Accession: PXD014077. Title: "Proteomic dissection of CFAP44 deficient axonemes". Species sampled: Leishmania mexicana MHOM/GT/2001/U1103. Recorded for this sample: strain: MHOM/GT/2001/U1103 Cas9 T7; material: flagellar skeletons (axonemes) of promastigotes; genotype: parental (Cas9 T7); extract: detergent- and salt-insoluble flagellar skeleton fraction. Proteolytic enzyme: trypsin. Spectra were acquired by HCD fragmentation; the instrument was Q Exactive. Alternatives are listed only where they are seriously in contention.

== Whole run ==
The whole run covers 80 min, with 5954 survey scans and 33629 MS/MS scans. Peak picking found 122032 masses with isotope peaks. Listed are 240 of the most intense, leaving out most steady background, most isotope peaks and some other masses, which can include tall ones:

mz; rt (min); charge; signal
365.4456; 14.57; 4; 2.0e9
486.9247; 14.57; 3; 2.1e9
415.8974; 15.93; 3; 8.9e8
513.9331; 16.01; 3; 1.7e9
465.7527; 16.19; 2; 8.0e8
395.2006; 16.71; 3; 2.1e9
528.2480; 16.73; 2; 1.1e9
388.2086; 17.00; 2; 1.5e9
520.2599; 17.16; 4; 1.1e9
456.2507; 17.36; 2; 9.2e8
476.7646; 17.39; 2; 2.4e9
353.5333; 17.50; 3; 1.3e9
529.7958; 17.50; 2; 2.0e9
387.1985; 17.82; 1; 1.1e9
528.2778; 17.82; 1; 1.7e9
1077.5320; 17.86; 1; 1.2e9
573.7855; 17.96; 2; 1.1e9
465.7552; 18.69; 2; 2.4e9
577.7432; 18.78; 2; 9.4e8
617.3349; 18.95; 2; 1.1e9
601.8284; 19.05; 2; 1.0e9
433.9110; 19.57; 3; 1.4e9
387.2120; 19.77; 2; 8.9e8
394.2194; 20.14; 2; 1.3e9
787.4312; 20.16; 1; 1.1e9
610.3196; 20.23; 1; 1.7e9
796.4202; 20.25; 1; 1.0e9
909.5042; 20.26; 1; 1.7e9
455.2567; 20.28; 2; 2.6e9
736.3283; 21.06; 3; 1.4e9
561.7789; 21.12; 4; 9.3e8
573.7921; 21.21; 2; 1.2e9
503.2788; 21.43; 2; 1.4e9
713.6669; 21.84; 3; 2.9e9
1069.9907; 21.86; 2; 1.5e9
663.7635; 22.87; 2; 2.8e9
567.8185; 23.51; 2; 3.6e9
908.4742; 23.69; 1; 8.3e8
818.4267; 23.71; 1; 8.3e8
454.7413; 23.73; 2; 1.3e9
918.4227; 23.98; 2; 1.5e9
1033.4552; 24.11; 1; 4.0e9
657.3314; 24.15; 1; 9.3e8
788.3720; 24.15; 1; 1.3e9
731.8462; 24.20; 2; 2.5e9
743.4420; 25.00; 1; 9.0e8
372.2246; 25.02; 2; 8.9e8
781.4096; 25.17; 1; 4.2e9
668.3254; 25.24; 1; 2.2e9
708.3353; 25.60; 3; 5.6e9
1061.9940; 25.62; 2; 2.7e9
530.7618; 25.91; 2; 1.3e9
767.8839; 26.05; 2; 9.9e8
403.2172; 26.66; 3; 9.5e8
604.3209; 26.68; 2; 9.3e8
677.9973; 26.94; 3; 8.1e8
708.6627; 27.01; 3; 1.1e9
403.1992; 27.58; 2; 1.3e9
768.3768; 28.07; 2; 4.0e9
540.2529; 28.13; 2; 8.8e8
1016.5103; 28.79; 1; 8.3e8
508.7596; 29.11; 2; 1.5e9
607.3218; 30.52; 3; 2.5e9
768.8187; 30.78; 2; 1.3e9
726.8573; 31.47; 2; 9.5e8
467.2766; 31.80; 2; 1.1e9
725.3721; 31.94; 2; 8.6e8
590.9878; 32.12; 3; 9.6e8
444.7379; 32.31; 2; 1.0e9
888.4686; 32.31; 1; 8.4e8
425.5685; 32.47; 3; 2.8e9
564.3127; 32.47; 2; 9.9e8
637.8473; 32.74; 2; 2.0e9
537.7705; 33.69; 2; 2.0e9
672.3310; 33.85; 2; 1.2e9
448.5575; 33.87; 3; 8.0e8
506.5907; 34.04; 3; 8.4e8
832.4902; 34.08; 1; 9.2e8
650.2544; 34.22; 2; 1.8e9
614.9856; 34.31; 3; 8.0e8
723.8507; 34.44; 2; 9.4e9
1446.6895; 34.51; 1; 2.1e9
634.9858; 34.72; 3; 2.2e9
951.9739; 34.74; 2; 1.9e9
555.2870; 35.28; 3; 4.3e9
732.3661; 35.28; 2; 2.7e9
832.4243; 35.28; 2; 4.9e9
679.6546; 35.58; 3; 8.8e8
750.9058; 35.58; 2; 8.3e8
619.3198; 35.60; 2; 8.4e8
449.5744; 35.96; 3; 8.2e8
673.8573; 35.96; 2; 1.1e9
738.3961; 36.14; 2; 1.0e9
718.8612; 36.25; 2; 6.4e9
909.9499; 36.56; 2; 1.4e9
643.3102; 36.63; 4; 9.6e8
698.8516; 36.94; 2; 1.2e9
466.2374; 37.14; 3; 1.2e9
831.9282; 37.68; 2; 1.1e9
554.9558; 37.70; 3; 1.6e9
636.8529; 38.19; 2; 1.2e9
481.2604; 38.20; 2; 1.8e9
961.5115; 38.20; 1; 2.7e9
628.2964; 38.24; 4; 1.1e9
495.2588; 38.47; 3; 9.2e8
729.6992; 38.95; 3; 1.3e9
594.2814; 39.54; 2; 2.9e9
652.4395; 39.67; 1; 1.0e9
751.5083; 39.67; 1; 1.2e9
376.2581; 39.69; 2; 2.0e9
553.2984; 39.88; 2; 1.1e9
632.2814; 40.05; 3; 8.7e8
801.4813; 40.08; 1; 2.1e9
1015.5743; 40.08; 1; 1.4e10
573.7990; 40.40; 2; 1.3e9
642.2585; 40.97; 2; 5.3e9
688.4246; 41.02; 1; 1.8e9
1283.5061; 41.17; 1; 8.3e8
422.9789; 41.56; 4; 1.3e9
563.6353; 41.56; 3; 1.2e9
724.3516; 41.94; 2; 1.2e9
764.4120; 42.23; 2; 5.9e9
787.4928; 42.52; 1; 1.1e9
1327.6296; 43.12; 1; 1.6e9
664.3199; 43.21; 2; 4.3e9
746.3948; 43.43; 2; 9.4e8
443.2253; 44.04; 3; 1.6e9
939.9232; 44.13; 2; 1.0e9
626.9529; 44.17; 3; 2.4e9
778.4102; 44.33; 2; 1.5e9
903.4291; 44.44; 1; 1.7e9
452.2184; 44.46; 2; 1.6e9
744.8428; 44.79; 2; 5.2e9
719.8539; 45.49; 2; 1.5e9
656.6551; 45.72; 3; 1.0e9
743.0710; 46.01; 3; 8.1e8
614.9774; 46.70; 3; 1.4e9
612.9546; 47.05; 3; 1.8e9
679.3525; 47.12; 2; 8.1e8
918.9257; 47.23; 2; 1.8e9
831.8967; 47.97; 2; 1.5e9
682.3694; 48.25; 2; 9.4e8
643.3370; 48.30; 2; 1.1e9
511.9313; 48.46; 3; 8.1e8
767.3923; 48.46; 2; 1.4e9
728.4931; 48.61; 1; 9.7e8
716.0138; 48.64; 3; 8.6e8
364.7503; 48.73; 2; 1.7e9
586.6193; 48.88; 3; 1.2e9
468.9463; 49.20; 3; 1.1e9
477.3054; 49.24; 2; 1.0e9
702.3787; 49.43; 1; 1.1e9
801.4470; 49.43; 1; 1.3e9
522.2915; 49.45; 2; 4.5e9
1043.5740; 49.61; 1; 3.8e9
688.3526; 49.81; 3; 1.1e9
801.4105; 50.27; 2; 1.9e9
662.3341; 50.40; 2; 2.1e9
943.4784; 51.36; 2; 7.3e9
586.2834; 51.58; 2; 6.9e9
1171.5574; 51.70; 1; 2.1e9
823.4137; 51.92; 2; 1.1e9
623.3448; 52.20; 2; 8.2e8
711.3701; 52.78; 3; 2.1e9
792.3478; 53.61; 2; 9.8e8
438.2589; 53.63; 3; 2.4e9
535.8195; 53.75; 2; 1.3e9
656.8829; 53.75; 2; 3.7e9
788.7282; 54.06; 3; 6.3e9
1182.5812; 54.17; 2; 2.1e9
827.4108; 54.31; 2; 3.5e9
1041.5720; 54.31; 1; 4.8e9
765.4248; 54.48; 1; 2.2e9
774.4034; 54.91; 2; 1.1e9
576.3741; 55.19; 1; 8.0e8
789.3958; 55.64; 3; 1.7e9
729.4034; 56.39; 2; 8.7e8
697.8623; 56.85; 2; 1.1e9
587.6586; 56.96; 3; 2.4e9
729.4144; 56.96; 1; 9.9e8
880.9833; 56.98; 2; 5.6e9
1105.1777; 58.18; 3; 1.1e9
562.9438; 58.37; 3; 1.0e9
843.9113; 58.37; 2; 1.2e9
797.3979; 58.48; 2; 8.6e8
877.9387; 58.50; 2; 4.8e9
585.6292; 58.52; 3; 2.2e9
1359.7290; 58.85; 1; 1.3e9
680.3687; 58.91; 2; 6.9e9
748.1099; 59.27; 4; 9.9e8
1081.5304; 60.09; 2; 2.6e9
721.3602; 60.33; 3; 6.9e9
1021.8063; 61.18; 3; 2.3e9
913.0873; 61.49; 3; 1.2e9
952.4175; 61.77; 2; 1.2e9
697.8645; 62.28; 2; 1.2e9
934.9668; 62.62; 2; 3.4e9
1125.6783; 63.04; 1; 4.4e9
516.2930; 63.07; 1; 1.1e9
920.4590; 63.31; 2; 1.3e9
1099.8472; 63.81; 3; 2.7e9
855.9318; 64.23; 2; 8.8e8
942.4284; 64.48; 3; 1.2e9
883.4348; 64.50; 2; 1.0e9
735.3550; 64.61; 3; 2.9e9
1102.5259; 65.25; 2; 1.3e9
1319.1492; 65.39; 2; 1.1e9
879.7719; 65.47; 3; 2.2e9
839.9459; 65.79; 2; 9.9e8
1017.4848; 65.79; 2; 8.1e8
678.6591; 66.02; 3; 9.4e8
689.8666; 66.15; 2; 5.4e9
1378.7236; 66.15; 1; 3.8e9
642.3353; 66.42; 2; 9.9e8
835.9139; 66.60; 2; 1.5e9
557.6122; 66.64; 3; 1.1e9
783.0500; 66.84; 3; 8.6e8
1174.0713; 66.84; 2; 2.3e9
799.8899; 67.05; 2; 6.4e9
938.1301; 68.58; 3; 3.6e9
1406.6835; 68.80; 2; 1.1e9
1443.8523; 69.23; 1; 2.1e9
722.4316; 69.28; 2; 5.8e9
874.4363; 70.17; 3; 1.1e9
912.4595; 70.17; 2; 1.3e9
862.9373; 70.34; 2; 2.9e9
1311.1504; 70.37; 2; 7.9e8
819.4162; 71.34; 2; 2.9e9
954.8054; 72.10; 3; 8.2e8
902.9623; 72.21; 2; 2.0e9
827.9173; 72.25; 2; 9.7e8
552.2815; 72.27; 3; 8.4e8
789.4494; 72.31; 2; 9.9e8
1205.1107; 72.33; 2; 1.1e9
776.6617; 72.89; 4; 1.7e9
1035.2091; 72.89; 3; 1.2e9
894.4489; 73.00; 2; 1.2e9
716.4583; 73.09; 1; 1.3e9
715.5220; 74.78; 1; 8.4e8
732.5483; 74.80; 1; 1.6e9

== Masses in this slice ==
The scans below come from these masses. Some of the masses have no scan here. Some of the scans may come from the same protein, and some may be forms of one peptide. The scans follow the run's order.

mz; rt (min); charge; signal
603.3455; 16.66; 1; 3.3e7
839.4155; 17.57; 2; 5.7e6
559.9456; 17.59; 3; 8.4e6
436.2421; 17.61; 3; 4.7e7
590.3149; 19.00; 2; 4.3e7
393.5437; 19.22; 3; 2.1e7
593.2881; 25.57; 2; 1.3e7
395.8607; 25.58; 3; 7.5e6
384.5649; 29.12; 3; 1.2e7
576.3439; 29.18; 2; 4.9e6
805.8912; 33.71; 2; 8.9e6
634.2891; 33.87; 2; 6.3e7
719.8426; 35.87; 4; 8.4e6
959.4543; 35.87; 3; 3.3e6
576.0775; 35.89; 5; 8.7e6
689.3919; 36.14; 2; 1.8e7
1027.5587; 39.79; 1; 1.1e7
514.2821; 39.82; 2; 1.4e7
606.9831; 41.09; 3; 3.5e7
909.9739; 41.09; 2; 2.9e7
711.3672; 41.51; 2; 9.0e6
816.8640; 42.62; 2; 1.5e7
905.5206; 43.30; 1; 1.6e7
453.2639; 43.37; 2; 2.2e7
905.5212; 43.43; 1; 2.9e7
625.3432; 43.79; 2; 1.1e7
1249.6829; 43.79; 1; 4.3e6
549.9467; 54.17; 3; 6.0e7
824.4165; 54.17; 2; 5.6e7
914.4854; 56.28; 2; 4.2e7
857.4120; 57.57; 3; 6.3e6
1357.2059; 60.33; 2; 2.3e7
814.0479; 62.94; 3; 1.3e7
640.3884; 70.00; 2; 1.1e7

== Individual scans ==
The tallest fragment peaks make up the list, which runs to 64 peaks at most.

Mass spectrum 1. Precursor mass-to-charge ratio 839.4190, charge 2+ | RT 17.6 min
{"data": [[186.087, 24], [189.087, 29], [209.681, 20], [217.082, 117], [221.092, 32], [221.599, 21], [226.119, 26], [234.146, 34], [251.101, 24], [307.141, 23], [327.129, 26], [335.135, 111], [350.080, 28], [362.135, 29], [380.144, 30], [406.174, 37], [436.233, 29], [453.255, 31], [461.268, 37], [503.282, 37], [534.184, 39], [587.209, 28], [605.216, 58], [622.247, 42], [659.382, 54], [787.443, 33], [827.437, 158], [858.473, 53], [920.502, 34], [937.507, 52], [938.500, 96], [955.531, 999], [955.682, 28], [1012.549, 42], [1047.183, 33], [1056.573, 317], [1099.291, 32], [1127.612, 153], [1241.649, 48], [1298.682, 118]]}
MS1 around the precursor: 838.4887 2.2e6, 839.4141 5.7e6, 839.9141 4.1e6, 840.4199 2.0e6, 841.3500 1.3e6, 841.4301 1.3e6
Proposed sequence: TDYGNATPAQRPTASK [90%]
Protein: ABC transporter (LMXM_25_0530, E9AXD0)
Peak annotations: y9 = 955.531, y10 = 1056.573, y11 = 1127.612, y13 = 1298.682, b2 = 217.082, YGN internal = 335.135, y9-NH3 = 938.500, b6-NH3 = 605.216, y6 = 659.382, y8 = 858.473, y12 = 1241.649, b6 = 622.247, b5-NH3 = 534.184, y5 = 503.282, YGNA internal = 406.174, y2 = 234.146, y7 = 787.443, YG internal = 221.092, PAQR internal = 453.255, b3 = 380.144, b3-H2O = 362.135, a2 = 189.087, NA internal = 186.087

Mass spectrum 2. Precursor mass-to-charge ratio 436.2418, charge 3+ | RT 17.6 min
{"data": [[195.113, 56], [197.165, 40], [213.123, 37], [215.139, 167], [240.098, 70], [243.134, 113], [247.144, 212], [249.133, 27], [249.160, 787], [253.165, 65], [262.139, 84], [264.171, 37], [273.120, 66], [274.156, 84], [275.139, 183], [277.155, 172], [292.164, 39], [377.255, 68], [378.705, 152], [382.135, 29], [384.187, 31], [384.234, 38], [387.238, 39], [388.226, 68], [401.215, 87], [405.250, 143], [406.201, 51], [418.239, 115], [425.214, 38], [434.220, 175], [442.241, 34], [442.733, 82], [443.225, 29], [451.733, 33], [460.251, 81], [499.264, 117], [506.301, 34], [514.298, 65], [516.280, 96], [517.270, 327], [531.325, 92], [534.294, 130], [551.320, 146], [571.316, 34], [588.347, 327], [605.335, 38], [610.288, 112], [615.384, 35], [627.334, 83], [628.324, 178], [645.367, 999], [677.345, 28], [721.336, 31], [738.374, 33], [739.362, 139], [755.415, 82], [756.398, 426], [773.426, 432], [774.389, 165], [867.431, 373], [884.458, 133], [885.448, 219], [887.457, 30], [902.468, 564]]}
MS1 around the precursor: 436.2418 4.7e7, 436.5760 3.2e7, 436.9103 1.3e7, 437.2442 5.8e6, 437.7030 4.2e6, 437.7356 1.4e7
Proposed sequence: KYIEQGGLRDK [99%]
Protein: H(+)-exporting diphosphatase (LMXM_30_1220, E9B1S0)
Peak annotations: y6 = 645.367, YI-CO internal = 249.160, y8 = 902.468, y7 = 773.426, y7-NH3 = 756.398, b4-NH3 = 517.270, y5 = 588.347, y8-NH3 = 885.448, b2-NH3 = 275.139, YI internal = 277.155, IE-CO internal = 215.139, y7-NH3^2+ = 378.705, b3 = 405.250, y8-H2O = 884.458, b4 = 534.294, y3 = 418.239, IE internal = 243.134, b4-H2O = 516.280, y4 = 531.325, y3-NH3 = 401.215, y2 = 262.139, b2-H2O = 274.156, y8-H2O^2+ = 442.733, y7-H2O = 755.415, a3 = 377.255, b3-NH3 = 388.226, y4-NH3 = 514.298, b3-H2O = 387.238, b2 = 292.164, GGLR internal = 384.234, a2 = 264.171, GLRD internal = 442.241, y5-NH3 = 571.316, y8^2+ = 451.733, y8-NH3^2+ = 443.225

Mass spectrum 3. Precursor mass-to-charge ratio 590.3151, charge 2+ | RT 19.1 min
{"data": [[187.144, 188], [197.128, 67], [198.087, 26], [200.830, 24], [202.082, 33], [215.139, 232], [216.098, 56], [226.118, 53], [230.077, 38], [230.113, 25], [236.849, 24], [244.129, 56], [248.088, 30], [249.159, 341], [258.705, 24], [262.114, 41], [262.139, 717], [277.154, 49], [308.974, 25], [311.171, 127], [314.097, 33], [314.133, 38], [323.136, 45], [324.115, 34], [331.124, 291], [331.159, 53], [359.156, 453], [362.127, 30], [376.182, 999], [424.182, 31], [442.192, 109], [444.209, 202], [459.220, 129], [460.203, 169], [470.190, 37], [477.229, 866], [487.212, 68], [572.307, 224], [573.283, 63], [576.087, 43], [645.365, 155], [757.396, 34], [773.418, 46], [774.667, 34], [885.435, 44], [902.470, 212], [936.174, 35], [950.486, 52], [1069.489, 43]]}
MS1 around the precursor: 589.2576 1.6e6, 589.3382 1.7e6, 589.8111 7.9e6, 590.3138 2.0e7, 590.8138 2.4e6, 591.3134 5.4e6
Proposed sequence: YIEQGGLRDK picked at isotope +1 [60%] or none of these [40%]
Protein: H(+)-exporting diphosphatase (LMXM_30_1220, E9B1S0), if the peptide is right
Peak annotations: y2 = 262.139, a2 = 249.159, y8 = 902.470, y6 = 645.365, y2-H2O = 244.129, b2 = 277.154, y7 = 773.418, y8-NH3 = 885.435

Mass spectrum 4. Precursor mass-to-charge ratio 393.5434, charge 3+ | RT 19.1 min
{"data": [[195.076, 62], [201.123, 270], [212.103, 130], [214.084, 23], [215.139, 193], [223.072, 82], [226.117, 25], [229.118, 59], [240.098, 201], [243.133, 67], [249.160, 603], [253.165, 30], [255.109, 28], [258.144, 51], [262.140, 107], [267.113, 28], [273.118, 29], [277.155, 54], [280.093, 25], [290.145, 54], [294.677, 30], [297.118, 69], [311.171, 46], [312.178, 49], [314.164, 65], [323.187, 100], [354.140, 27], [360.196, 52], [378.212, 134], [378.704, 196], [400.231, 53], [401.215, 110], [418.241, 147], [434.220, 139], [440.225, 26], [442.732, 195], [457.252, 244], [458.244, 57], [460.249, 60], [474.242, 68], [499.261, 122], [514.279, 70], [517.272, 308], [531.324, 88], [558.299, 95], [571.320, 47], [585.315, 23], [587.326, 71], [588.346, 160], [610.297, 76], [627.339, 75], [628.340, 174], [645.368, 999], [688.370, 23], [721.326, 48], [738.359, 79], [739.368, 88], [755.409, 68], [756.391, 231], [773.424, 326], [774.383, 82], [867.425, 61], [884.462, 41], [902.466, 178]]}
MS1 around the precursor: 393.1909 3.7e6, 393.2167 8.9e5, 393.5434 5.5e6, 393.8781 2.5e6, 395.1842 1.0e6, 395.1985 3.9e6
Against scan 2, this peptide measures about 128.10 Da lighter. Recurring here: scan 2's y2, y3, y4, y5, y6, y7 and y8. Moved by the same mass: scan 2's b3 to 277.155 (b2 here).
Proposed sequence: YIEQGGLRDK [99%]
Protein: H(+)-exporting diphosphatase (LMXM_30_1220, E9B1S0)
Peak annotations: y6 = 645.368, a2 = 249.160, y7 = 773.424, y7-NH3^2+ = 378.704, y8-H2O^2+ = 442.732, IE-CO internal = 215.139, y8 = 902.466, y6-NH3 = 628.340, y5 = 588.346, y3 = 418.241, y7-H2O^2+ = 378.212, y3-NH3 = 401.215, y2 = 262.140, y6^2+ = 323.187, y4 = 531.324, y7-H2O = 755.409, IE internal = 243.133, b2 = 277.155, y3-H2O = 400.231, y5-NH3 = 571.320, y8-H2O = 884.462, y5^2+ = 294.677

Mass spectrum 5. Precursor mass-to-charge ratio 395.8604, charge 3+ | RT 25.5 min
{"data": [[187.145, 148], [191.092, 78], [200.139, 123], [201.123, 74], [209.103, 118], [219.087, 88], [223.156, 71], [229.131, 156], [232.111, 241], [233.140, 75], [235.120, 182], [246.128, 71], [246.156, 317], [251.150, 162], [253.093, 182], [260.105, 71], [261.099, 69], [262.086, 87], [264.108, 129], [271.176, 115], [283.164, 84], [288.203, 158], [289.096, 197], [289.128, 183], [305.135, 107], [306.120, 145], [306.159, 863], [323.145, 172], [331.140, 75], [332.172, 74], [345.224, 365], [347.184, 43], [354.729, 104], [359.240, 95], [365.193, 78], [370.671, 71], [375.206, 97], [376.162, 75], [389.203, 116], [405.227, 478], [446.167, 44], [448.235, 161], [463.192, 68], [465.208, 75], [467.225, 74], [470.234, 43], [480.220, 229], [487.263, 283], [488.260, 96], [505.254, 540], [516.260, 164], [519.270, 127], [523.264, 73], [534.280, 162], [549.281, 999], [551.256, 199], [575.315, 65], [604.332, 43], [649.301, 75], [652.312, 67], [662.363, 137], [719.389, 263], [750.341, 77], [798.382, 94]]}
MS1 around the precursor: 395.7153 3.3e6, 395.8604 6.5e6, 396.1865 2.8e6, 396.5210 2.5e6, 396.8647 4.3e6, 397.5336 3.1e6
Proposed sequence: NAHLTDEVMR [99%]
Protein: H(+)-exporting diphosphatase (LMXM_30_1220, E9B1S0)
Peak annotations: y2 = 306.159, y3 = 405.227, y2-NH3 = 289.128, b3 = 323.145, y4-H2O = 516.260, y4 = 534.280, b3-NH3 = 306.120, b5-H2O = 519.270, b3-H2O = 305.135, y6 = 750.341, y5 = 649.301, HLTD internal = 467.225, b6 = 652.312
Looks chimeric with: NLHDAMC[Carbamidomethyl]VAR (3+), giving y2 = 246.156, y3 = 345.224, b3 = 365.193, b4 = 480.220, y4 = 505.254, b5 = 551.256

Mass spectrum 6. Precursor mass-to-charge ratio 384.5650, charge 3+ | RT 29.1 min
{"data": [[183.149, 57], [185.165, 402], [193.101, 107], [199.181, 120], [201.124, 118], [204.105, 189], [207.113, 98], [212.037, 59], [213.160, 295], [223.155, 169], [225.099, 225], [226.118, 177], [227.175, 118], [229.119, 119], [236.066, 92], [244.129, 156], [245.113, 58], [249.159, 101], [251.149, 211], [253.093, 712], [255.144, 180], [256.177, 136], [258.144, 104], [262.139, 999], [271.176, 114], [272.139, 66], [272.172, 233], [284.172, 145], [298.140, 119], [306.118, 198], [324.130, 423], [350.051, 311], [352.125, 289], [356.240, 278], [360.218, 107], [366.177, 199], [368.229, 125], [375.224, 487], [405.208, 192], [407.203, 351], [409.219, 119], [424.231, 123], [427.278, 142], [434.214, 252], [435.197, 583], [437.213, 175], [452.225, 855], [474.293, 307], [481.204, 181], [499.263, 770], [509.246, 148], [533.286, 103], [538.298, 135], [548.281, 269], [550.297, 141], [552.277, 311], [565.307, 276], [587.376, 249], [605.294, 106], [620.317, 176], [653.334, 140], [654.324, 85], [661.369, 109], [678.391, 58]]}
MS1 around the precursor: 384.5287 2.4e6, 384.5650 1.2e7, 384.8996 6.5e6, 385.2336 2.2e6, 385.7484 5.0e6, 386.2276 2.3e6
Proposed sequence: KADHILVLDK [99%]
Protein: ABC transporter (LMXM_25_0530, E9AXD0)
Peak annotations: y2 = 262.139, b4 = 452.225, b4-NH3 = 435.197, y3 = 375.224, ADH internal = 324.130, y4 = 474.293, b5 = 565.307, b5-NH3 = 548.281, b4-H2O = 434.214, y5 = 587.376, DHI internal = 366.177, ADHI internal = 437.213, y2-H2O = 244.129, a4 = 424.231, b3-NH3 = 298.140, b6-NH3 = 661.369, y2-NH3 = 245.113, b6 = 678.391

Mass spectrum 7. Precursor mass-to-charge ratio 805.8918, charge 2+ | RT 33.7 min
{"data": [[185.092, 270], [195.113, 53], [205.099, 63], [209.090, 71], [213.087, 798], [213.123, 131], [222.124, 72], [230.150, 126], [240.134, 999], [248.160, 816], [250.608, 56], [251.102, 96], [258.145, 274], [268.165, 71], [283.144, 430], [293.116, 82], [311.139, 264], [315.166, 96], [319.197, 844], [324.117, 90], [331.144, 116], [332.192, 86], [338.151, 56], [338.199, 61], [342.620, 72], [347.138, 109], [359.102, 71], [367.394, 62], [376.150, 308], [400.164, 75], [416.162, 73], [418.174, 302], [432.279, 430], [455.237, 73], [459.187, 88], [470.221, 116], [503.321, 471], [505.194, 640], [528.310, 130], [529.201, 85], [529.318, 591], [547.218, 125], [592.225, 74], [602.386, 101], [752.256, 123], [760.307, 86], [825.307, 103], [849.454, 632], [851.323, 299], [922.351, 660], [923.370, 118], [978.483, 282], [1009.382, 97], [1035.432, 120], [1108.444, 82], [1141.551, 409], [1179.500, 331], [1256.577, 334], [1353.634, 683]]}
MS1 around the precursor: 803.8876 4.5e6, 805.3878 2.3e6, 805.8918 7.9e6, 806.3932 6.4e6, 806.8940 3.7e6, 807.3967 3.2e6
Proposed sequence: KEPDYESC[Carbamidomethyl]VAIATK [99%]
Protein: H(+)-exporting diphosphatase (LMXM_30_1220, E9B1S0)
Peak annotations: b2-H2O = 240.134, y3 = 319.197, y2 = 248.160, PD internal = 213.087, y12 = 1353.634, b8^2+ = 505.194, y8 = 849.454, y5 = 503.321, y4 = 432.279, y10 = 1141.551, y11 = 1256.577, b10 = 1179.500, PDY internal = 376.150, SC[Carbamidomethyl]VA internal = 418.174, y9 = 978.483, b2 = 258.145, PD-CO internal = 185.092, a2 = 230.150, PDYESC[Carbamidomethyl] internal = 752.256, C[Carbamidomethyl]VA internal = 331.144, b4 = 470.221, SC[Carbamidomethyl]V internal = 347.138, y6 = 602.386, b8 = 1009.382, b9 = 1108.444, PDYES internal = 592.225

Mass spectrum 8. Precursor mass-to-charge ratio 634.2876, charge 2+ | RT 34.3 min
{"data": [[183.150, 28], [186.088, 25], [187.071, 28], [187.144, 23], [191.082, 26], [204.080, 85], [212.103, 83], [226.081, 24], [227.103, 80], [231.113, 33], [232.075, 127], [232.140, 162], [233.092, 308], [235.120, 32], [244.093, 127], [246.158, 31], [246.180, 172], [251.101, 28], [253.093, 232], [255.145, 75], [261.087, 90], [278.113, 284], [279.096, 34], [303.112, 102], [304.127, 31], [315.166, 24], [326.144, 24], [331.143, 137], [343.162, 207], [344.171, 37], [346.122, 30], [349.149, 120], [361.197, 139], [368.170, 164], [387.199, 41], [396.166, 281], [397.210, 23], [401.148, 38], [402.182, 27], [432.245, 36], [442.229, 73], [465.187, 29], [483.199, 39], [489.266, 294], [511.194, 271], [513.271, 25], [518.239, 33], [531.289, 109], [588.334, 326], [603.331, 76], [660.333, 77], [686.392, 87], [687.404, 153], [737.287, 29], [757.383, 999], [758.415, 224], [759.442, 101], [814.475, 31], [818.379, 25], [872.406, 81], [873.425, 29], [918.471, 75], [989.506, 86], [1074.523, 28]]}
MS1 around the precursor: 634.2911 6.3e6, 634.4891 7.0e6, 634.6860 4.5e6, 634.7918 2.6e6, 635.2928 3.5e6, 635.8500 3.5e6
Proposed sequence: [Gln->pyro-Glu]-QFHDPEVAEGR [99%]
Protein: H(+)-exporting diphosphatase (LMXM_30_1220, E9B1S0)
Peak annotations: y7 = 757.383, b3 = 396.166, b4 = 511.194, a3 = 368.170, y2 = 232.140, y5 = 531.289, y8 = 872.406, y6 = 660.333, a4 = 483.199, a2 = 231.113, b6 = 737.287, PEVA internal = 397.210

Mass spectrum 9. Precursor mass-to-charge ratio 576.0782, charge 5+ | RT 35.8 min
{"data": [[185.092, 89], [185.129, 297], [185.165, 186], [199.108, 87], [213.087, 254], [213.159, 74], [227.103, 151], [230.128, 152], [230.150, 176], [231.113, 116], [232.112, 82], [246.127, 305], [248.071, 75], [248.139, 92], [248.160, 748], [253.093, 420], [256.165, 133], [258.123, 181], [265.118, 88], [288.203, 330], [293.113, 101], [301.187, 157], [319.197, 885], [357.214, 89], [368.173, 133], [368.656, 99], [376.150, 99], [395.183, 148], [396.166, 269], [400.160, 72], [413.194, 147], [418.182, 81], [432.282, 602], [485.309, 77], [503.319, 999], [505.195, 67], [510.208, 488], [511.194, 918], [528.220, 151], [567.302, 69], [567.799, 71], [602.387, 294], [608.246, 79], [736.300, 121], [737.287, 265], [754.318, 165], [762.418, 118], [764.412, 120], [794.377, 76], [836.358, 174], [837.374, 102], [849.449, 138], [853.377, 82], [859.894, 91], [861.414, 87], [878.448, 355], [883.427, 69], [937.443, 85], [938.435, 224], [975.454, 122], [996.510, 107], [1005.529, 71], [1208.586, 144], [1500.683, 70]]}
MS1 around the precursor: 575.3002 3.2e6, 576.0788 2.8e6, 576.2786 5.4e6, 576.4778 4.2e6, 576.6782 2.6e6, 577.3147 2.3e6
Against scan 7, this peptide measures about 1265.59 Da heavier. Shared peaks include that scan's y2, y3, y4, y5, y6 and y8.
Proposed sequence: QFHDPEVAEGRKEPDYESC[Carbamidomethyl]VAIATK [90%]
Protein: H(+)-exporting diphosphatase (LMXM_30_1220, E9B1S0)
Peak annotations: y5 = 503.319, b4-NH3 = 511.194, y3 = 319.197, y2 = 248.160, y4 = 432.282, b4-H2O = 510.208, HD internal = 253.093, AI internal = 185.129, y6 = 602.387, b3-NH3 = 396.166, b6-NH3 = 737.287, DP internal = 213.087, b2-H2O = 258.123, y2-H2O = 230.150, b7-NH3 = 836.358, b6 = 754.318, y3-H2O = 301.187, b4 = 528.220, PE internal = 227.103, b3-H2O = 395.183, b3 = 413.194, y8 = 849.449, AIA internal = 256.165, b6-H2O = 736.300, y7 = 762.418, YE internal = 293.113, b6-H2O^2+ = 368.656, PDY internal = 376.150, a2 = 248.139, b15-NH3^2+ = 859.894, AIAT internal = 357.214, DP-CO internal = 185.092, YE-CO internal = 265.118, PE-CO internal = 199.108, b7 = 853.377, b5-NH3 = 608.246, y5-H2O = 485.309, SC[Carbamidomethyl] internal = 248.071, FHD internal = 400.160, EPDY internal = 505.195

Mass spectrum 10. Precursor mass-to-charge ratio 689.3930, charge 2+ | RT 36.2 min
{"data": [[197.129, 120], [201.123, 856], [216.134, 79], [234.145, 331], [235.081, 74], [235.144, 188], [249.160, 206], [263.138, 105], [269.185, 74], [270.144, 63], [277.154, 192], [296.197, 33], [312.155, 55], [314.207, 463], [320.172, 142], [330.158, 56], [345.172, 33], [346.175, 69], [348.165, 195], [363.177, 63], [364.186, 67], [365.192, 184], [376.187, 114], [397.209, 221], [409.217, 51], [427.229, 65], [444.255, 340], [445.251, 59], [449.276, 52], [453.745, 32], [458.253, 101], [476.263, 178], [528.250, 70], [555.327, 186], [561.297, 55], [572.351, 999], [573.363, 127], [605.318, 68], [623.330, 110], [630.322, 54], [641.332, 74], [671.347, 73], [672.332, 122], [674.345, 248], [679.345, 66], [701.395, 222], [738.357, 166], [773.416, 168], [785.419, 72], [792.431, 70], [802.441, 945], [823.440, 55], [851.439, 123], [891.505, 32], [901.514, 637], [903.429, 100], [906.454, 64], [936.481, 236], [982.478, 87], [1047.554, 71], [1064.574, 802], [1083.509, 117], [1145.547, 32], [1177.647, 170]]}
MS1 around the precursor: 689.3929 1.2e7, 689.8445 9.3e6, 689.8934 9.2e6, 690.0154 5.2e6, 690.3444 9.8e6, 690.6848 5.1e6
Proposed sequence: SLIYVTEPATRK [99%]
Protein: ABC transporter (LMXM_25_0530, E9AXD0)
Peak annotations: y5 = 572.351, y7 = 802.441, b2 = 201.123, y9 = 1064.574, y8 = 901.514, b3 = 314.207, y6 = 701.395, IY-CO internal = 249.160, IY internal = 277.154, YV-CO internal = 235.144, y5-NH3 = 555.327, y10 = 1177.647, YV internal = 263.138, y7-NH3 = 785.419, y9-NH3 = 1047.554, YVT-H2O internal = 346.175, YVT internal = 364.186, PAT internal = 270.144, b3-H2O = 296.197

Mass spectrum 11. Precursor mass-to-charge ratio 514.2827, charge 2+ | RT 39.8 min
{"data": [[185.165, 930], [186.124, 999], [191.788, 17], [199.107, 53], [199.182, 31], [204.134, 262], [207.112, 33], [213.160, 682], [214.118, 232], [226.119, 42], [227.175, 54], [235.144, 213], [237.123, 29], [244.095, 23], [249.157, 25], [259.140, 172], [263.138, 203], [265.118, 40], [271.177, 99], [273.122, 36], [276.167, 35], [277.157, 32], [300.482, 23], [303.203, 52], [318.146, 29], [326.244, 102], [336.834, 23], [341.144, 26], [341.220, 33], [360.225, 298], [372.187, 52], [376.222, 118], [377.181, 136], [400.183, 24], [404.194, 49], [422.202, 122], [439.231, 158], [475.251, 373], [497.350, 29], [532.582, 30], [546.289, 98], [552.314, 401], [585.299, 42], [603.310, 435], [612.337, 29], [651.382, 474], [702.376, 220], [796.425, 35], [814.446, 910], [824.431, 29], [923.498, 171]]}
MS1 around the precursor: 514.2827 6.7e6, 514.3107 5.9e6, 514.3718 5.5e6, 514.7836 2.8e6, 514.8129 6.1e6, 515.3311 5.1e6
Proposed sequence: NVYVIYTR [99%]
Protein: H(+)-exporting diphosphatase (LMXM_30_1220, E9B1S0)
Peak annotations: a2 = 186.124, VI-CO internal = 185.165, y6 = 814.446, VI internal = 213.160, y5 = 651.382, y4 = 552.314, b2 = 214.118, VY-CO internal = 235.144, VY internal = 263.138, y2-NH3 = 259.140, y3 = 439.231, b3 = 377.181, y3-NH3 = 422.202, YVI internal = 376.222, YT internal = 265.118, y2 = 276.167, IY internal = 277.157, YT-CO internal = 237.123, IY-CO internal = 249.157

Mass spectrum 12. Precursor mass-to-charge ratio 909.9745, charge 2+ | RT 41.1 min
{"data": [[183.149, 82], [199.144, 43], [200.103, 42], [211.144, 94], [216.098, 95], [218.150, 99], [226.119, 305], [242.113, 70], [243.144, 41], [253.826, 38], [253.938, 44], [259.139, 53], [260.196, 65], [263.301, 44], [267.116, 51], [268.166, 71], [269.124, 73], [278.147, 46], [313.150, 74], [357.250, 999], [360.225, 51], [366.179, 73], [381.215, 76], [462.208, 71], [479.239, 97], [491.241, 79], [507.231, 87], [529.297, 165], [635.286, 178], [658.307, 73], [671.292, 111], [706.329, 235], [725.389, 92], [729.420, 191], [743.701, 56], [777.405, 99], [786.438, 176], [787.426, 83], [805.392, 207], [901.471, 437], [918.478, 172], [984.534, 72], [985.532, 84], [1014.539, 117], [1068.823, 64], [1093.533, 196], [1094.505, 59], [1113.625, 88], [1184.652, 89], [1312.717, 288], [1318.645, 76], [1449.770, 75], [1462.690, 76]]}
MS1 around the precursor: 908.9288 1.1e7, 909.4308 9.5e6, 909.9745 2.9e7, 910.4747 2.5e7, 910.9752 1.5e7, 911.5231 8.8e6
Proposed sequence: GSPQHGAAVIGDTVGDPLK [99%]
Protein: H(+)-exporting diphosphatase (LMXM_30_1220, E9B1S0)
Peak annotations: y3 = 357.250, y9 = 901.471, PQ internal = 226.119, y14 = 1312.717, b8 = 706.329, b9 = 805.392, y7 = 729.420, b7 = 635.286, b10 = 918.478, y5 = 529.297, y10 = 1014.539, a9 = 777.405, a5 = 479.239, PL internal = 211.144, y15^2+ = 725.389, y12 = 1184.652, y11 = 1113.625, b5 = 507.231, PL-CO internal = 183.149, b16 = 1462.690, y15 = 1449.770, SPQ internal = 313.150, b3 = 242.113, y2 = 260.196, GAA internal = 200.103

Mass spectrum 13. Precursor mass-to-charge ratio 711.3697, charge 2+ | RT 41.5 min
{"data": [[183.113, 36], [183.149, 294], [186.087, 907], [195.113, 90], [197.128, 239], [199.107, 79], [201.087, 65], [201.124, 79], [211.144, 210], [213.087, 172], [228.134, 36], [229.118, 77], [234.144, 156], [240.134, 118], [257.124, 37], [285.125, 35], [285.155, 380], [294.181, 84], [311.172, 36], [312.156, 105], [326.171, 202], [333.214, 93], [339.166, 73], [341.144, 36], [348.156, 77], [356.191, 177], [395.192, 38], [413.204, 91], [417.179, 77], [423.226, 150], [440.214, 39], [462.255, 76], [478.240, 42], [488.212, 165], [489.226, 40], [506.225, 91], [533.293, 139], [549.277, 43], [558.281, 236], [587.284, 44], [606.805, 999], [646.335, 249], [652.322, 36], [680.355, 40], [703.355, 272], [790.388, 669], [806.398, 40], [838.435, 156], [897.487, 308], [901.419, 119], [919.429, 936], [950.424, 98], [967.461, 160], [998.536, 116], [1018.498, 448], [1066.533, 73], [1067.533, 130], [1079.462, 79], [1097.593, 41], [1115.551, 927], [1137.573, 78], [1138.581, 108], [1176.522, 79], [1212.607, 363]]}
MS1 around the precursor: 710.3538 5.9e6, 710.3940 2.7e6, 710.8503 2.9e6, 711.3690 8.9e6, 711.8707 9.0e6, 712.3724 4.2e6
Proposed sequence: GQVAVEGTFAEVSK [99%]
Protein: ABC transporter (LMXM_25_0530, E9AXD0)
Peak annotations: b2 = 186.087, b3 = 285.155, b4 = 356.191, y9 = 967.461, y8 = 838.435, y2 = 234.144, y5 = 533.293, y11 13C = 1138.581, y3 = 333.214, y11 = 1137.573, FAE internal = 348.156, y4 = 462.255, b4-NH3 = 339.166, y10 = 1066.533, y6 = 680.355
Looks chimeric with: PLPPVESGPAAMTR (2+), giving b2 = 211.144, y4 = 478.240, y5 = 549.277, y6 = 646.335, y7 = 703.355, y8 = 790.388, y9 = 919.429, y10 = 1018.498, y11 = 1115.551, y12 = 1212.607

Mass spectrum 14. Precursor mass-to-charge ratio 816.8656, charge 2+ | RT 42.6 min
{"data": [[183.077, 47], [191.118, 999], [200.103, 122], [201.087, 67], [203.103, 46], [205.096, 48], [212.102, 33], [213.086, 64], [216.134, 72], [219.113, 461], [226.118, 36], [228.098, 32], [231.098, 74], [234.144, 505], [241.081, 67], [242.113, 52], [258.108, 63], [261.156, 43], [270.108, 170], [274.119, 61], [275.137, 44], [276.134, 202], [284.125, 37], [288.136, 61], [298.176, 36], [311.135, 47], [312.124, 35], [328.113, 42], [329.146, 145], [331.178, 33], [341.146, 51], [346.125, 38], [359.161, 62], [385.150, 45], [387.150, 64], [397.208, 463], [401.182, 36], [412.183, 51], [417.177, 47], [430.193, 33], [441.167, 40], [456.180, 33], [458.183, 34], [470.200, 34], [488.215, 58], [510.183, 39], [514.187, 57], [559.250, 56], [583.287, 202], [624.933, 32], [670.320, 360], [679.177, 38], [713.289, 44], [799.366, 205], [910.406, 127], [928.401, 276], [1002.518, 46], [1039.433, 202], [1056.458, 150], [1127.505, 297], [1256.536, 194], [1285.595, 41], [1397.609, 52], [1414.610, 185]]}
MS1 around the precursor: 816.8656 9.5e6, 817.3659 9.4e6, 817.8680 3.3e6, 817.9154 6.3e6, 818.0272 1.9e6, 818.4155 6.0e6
Proposed sequence: AFGTEAQEESWYSK [99%]
Protein: ABC transporter (LMXM_25_0530, E9AXD0)
Peak annotations: a2 = 191.118, y2 = 234.144, y3 = 397.208, b2 = 219.113, y5 = 670.320, y9 = 1127.505, y7 = 928.401, y6 = 799.366, b3 = 276.134, y4 = 583.287, y8-NH3 = 1039.433, y10 = 1256.536, y12 = 1414.610, y8 = 1056.458, EAQ internal = 329.146, AQ internal = 200.103, TE internal = 231.098, y2-H2O = 216.134, EA internal = 201.087, QEE internal = 387.150, TE-H2O internal = 213.086, QE internal = 258.108, SW internal = 274.119, b5-H2O = 488.215, b6-H2O = 559.250, FG internal = 205.096, EAQ-H2O internal = 311.135, EA-H2O internal = 183.077, TE-CO internal = 203.103, EES-H2O internal = 328.113, EES internal = 346.125, TEAQ internal = 430.193

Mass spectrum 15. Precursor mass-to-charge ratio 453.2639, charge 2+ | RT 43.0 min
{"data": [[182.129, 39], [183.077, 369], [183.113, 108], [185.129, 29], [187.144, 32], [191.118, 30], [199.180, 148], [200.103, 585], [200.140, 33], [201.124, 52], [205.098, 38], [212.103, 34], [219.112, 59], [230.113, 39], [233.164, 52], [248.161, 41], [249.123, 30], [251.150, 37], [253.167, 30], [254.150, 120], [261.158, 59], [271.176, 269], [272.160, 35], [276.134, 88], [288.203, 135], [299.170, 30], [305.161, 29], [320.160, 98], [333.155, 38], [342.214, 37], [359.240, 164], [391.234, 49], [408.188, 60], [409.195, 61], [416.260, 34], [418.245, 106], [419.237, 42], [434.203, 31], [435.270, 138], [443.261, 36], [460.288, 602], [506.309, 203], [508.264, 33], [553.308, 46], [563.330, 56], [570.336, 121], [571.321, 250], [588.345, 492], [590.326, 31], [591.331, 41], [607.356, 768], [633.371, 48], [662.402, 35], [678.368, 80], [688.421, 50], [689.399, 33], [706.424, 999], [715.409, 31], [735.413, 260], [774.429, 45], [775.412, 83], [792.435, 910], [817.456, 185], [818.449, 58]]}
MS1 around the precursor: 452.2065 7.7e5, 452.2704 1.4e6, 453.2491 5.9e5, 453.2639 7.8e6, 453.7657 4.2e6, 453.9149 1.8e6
Proposed sequence: LGFQTALR [99%]
Protein: H(+)-exporting diphosphatase (LMXM_30_1220, E9B1S0)
Peak annotations: y7 = 792.435, y4 = 460.288, y5 = 588.345, y2-NH3 = 271.176, y6 = 735.413, y5-NH3 = 571.321, y3 = 359.240, y2 = 288.203, y5-H2O = 570.336, y7-NH3 = 775.412, y7-H2O = 774.429, GFQ internal = 333.155, y3-NH3 = 342.214, y4-NH3 = 443.261, GFQT internal = 434.203

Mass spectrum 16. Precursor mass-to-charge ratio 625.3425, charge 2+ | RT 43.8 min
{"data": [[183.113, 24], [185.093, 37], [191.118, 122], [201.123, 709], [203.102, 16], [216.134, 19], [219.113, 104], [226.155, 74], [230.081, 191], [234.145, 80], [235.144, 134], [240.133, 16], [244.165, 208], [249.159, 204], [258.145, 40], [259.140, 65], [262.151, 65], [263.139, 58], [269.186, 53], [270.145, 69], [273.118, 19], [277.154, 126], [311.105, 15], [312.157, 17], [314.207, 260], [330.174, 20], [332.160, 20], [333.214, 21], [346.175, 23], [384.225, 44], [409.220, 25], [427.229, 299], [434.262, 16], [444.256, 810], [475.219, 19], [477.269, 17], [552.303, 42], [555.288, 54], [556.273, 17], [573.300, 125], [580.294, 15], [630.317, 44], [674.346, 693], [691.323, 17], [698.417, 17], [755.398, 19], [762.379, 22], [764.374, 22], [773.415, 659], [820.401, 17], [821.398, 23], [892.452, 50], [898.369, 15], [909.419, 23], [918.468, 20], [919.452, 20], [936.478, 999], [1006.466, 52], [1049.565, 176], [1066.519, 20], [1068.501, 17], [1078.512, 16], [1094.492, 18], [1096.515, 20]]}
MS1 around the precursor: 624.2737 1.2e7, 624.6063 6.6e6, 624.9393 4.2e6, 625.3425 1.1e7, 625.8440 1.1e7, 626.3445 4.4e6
Against scan 10, the neutral mass is about 128.10 Da lighter. Shared peaks include scan 10's b2 and b3. Moved by the same mass: scan 10's y5 to 444.256 (y4 here), y6 to 573.300 (y5 here), y7 to 674.346 (y6 here), y8 to 773.415 (y7 here), y9 to 936.478 (y8 here).
Proposed sequence: SLIYVTEPATR [99%]
Protein: ABC transporter (LMXM_25_0530, E9AXD0)
Peak annotations: y8 = 936.478, y4 = 444.256, b2 = 201.123, y6 = 674.346, y7 = 773.415, y4-NH3 = 427.229, b3 = 314.207, IY-CO internal = 249.159, y9 = 1049.565, YV-CO internal = 235.144, IY internal = 277.154, y5 = 573.300, PAT internal = 270.145, y2-NH3 = 259.140, YV internal = 263.139, y5-H2O = 555.288, b2-H2O = 183.113, y8-NH3 = 919.452, y8-H2O = 918.468, y3-NH3 = 330.174, y7-H2O = 755.398, y5-NH3 = 556.273, b4 = 477.269

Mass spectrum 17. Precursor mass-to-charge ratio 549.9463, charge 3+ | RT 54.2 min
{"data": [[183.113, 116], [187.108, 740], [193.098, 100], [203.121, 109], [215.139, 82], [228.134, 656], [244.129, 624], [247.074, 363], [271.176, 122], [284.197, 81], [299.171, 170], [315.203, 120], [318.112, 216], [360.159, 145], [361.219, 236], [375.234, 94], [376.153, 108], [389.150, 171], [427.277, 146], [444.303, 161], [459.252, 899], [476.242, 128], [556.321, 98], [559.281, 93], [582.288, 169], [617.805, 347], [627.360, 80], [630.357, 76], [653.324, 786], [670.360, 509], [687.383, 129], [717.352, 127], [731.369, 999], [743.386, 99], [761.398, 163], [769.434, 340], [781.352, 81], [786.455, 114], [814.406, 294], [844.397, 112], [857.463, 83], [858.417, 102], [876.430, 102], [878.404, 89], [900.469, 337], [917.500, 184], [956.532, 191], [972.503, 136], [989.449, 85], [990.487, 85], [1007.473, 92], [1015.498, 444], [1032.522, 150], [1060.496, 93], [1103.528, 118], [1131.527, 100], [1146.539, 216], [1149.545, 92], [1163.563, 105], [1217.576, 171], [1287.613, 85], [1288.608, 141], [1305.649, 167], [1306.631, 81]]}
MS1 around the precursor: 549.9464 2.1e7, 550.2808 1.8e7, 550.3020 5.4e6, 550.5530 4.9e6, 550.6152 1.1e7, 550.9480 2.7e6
Proposed sequence: SVGVAAMDMVNEIRR [99%]
Protein: H(+)-exporting diphosphatase (LMXM_30_1220, E9B1S0)
Peak annotations: y13^2+ = 731.369, y7^2+ = 459.252, y11^2+ = 653.324, b2 = 187.108, GVA internal = 228.134, b3 = 244.129, y5-NH3 = 670.360, y8-NH3 = 1015.498, MD internal = 247.074, y10^2+ = 617.805, y6-NH3 = 769.434, y7-NH3 = 900.469, AMD internal = 318.112, y9-NH3 = 1146.539, y7 = 917.500, y10-NH3 = 1217.576, AAMD internal = 389.150, GVAA internal = 299.171, y9^2+ = 582.288, y11 = 1305.649, y3 = 444.303, y8 = 1032.522, y3-NH3 = 427.277, y11-NH3 = 1288.608, y5 = 687.383, y6 = 786.455, y9 = 1163.563, y4-NH3 = 556.321

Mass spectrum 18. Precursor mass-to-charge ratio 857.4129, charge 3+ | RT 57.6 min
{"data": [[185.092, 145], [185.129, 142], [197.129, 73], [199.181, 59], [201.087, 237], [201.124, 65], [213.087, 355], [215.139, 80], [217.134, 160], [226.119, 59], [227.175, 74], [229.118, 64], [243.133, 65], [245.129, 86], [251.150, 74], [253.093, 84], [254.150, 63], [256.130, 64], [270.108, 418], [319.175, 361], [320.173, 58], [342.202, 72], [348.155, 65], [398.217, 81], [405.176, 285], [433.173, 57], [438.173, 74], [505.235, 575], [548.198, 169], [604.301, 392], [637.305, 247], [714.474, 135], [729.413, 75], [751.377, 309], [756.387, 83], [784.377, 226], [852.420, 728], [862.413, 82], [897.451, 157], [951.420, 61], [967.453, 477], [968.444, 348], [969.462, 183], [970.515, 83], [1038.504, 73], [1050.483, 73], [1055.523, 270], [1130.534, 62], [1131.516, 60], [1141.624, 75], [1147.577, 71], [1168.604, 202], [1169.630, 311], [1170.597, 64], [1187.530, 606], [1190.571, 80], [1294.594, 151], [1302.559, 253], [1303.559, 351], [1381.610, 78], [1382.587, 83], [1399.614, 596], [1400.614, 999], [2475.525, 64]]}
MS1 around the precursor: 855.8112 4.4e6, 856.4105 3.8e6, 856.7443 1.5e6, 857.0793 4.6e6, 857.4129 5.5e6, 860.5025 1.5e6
Proposed sequence: KANAHDFISALPDGYDTFVGESGR picked at isotope +3 [99%]
Protein: ABC transporter (LMXM_25_0530, E9AXD0)
Peak annotations: y13 13C = 1400.614, y8 = 852.420, y11 = 1187.530, y13 = 1399.614, y5 = 505.235, y9 = 967.453, PDG internal = 270.108, y6 = 604.301, y3 = 319.175, PD internal = 213.087, y12 13C = 1303.559, y7 = 751.377, b10 = 1055.523, y12 = 1302.559, b6 = 637.305, b7 = 784.377, b11 = 1168.604, PDGYD internal = 548.198, b8 = 897.451, PD-CO internal = 185.092, AL internal = 185.129, HD internal = 253.093, y13-NH3 = 1382.587, y13-H2O = 1381.610, NAHD internal = 438.173, b10-NH3 = 1038.504, IS internal = 201.124, PDGY internal = 433.173

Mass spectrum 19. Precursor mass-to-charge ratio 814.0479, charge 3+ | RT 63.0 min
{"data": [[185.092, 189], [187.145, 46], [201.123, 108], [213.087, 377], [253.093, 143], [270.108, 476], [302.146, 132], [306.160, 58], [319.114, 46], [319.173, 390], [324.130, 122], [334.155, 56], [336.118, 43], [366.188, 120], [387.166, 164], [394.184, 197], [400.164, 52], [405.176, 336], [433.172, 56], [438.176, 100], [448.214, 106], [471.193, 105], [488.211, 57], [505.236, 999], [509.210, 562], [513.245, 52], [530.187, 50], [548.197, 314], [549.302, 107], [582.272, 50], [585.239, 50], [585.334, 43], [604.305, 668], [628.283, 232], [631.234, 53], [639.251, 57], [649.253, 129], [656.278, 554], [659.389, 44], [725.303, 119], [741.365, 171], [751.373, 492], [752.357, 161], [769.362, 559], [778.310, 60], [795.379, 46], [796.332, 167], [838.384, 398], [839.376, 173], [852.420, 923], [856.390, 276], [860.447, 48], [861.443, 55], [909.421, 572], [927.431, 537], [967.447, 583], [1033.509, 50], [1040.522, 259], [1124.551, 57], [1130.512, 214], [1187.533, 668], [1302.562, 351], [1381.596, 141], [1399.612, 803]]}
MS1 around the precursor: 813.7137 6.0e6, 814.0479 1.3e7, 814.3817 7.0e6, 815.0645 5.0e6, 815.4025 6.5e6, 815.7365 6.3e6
Proposed sequence: ANAHDFISALPDGYDTFVGESGR picked at isotope +1 [99%]
Protein: ABC transporter (LMXM_25_0530, E9AXD0)
Peak annotations: y5 = 505.236, y8 = 852.420, y13 = 1399.612, y11 = 1187.533, y6 = 604.305, y9 = 967.447, b9-H2O = 909.421, b5 = 509.210, b7 = 769.362, b6 = 656.278, b9 = 927.431, y7 = 751.373, PDG internal = 270.108, b8-H2O = 838.384, y3 = 319.173, PD internal = 213.087, y12 = 1302.562, PDGYD internal = 548.197, b8 = 856.390, b10 = 1040.522, a6 = 628.283, y10 = 1130.512, b4 = 394.184, PD-CO internal = 185.092, a7 = 741.365, HD internal = 253.093, y13-H2O = 1381.596, y3-NH3 = 302.146, AHD internal = 324.130, a4 = 366.188, IS internal = 201.123, y4 = 448.214, NAHD internal = 438.176, b6-NH3 = 639.251, y5-NH3 = 488.211, PDGY internal = 433.172, HDF internal = 400.164, HDFI internal = 513.245, DGY internal = 336.118

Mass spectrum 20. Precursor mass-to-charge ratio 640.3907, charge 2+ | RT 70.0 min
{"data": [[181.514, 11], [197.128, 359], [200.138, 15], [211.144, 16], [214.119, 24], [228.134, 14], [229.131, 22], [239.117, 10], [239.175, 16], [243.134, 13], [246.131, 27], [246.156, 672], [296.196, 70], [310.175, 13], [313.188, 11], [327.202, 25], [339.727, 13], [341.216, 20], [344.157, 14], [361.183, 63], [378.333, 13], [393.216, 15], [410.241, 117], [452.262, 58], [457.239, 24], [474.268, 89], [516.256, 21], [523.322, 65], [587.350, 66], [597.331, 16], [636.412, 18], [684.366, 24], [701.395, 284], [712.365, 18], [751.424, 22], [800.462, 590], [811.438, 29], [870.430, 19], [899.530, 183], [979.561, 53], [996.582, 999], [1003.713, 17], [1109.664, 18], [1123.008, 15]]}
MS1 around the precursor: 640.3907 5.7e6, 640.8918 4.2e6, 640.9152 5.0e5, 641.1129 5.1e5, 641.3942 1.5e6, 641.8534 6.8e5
Proposed sequence: VAIPVVNILDAR [99%]
Protein: H(+)-exporting diphosphatase (LMXM_30_1220, E9B1S0)
Peak annotations: y9 = 996.582, y2 = 246.156, y7 = 800.462, PV internal = 197.128, y6 = 701.395, y8 = 899.530, PVVN internal = 410.241, y4 = 474.268, PVV internal = 296.196, y5 = 587.350, PVVNI internal = 523.322, y3 = 361.183, y9-NH3 = 979.561, VNI internal = 327.202, y4-NH3 = 457.239, y6-NH3 = 684.366, VN internal = 214.119, y2-NH3 = 229.131, NIL internal = 341.216, y10 = 1109.664, PVVNIL internal = 636.412, IP internal = 211.144, NI-CO internal = 200.138, y3-NH3 = 344.157, NI internal = 228.134, VVN internal = 313.188

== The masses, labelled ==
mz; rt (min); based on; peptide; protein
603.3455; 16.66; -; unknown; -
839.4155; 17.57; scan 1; TDYGNATPAQRPTASK; ABC transporter (E9AXD0)
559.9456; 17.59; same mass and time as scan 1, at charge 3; TDYGNATPAQRPTASK; ABC transporter (E9AXD0)
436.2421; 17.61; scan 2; KYIEQGGLRDK; H(+)-exporting diphosphatase (E9B1S0)
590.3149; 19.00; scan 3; YIEQGGLRDK picked at isotope +1 (uncertain); H(+)-exporting diphosphatase (E9B1S0), if the peptide is right
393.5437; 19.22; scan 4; YIEQGGLRDK; H(+)-exporting diphosphatase (E9B1S0)
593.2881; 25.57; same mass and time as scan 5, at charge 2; NAHLTDEVMR; H(+)-exporting diphosphatase (E9B1S0)
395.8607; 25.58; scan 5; NAHLTDEVMR; H(+)-exporting diphosphatase (E9B1S0)
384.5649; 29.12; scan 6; KADHILVLDK; ABC transporter (E9AXD0)
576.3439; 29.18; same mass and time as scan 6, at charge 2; KADHILVLDK; ABC transporter (E9AXD0)
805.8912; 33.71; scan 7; KEPDYESC[Carbamidomethyl]VAIATK; H(+)-exporting diphosphatase (E9B1S0)
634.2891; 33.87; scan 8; [Gln->pyro-Glu]-QFHDPEVAEGR; H(+)-exporting diphosphatase (E9B1S0)
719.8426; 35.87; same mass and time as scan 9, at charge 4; QFHDPEVAEGRKEPDYESC[Carbamidomethyl]VAIATK; H(+)-exporting diphosphatase (E9B1S0)
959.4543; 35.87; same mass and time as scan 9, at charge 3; QFHDPEVAEGRKEPDYESC[Carbamidomethyl]VAIATK; H(+)-exporting diphosphatase (E9B1S0)
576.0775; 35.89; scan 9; QFHDPEVAEGRKEPDYESC[Carbamidomethyl]VAIATK; H(+)-exporting diphosphatase (E9B1S0)
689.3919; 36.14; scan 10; SLIYVTEPATRK; ABC transporter (E9AXD0)
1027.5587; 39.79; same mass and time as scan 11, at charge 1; NVYVIYTR; H(+)-exporting diphosphatase (E9B1S0)
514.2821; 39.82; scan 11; NVYVIYTR; H(+)-exporting diphosphatase (E9B1S0)
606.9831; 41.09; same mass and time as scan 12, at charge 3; GSPQHGAAVIGDTVGDPLK; H(+)-exporting diphosphatase (E9B1S0)
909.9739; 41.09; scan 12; GSPQHGAAVIGDTVGDPLK; H(+)-exporting diphosphatase (E9B1S0)
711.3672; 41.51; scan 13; GQVAVEGTFAEVSK; ABC transporter (E9AXD0)
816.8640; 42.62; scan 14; AFGTEAQEESWYSK; ABC transporter (E9AXD0)
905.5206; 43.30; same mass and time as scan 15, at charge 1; LGFQTALR; H(+)-exporting diphosphatase (E9B1S0)
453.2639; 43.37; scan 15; LGFQTALR; H(+)-exporting diphosphatase (E9B1S0)
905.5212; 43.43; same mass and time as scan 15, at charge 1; LGFQTALR; H(+)-exporting diphosphatase (E9B1S0)
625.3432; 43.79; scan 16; SLIYVTEPATR; ABC transporter (E9AXD0)
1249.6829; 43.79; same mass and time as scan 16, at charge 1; SLIYVTEPATR; ABC transporter (E9AXD0)
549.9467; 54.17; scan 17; SVGVAAMDMVNEIRR; H(+)-exporting diphosphatase (E9B1S0)
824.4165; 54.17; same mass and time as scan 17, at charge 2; SVGVAAMDMVNEIRR; H(+)-exporting diphosphatase (E9B1S0)
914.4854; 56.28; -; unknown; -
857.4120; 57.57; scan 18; KANAHDFISALPDGYDTFVGESGR picked at isotope +3; ABC transporter (E9AXD0)
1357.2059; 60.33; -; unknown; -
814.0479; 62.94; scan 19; ANAHDFISALPDGYDTFVGESGR picked at isotope +1; ABC transporter (E9AXD0)
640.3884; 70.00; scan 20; VAIPVVNILDAR; H(+)-exporting diphosphatase (E9B1S0)

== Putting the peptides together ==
- Scans 1, 6, 10, 13, 14, 16, 18 and 19: 8 peptides of ABC transporter (LMXM_25_0530, E9AXD0). These scans cover residues 31-58, 266-279, 517-540 and 612-635 of its 656 residues.
- Scans 2, 4, 5, 7, 8, 9, 11, 12, 15, 17 and 20: 11 peptides of H(+)-exporting diphosphatase (LMXM_30_1220, E9B1S0). These scans cover residues 100-117, 220-227, 600-611, 633-672, 731-741 and 746-764 of its 802 residues. Scan 3 may belong here too.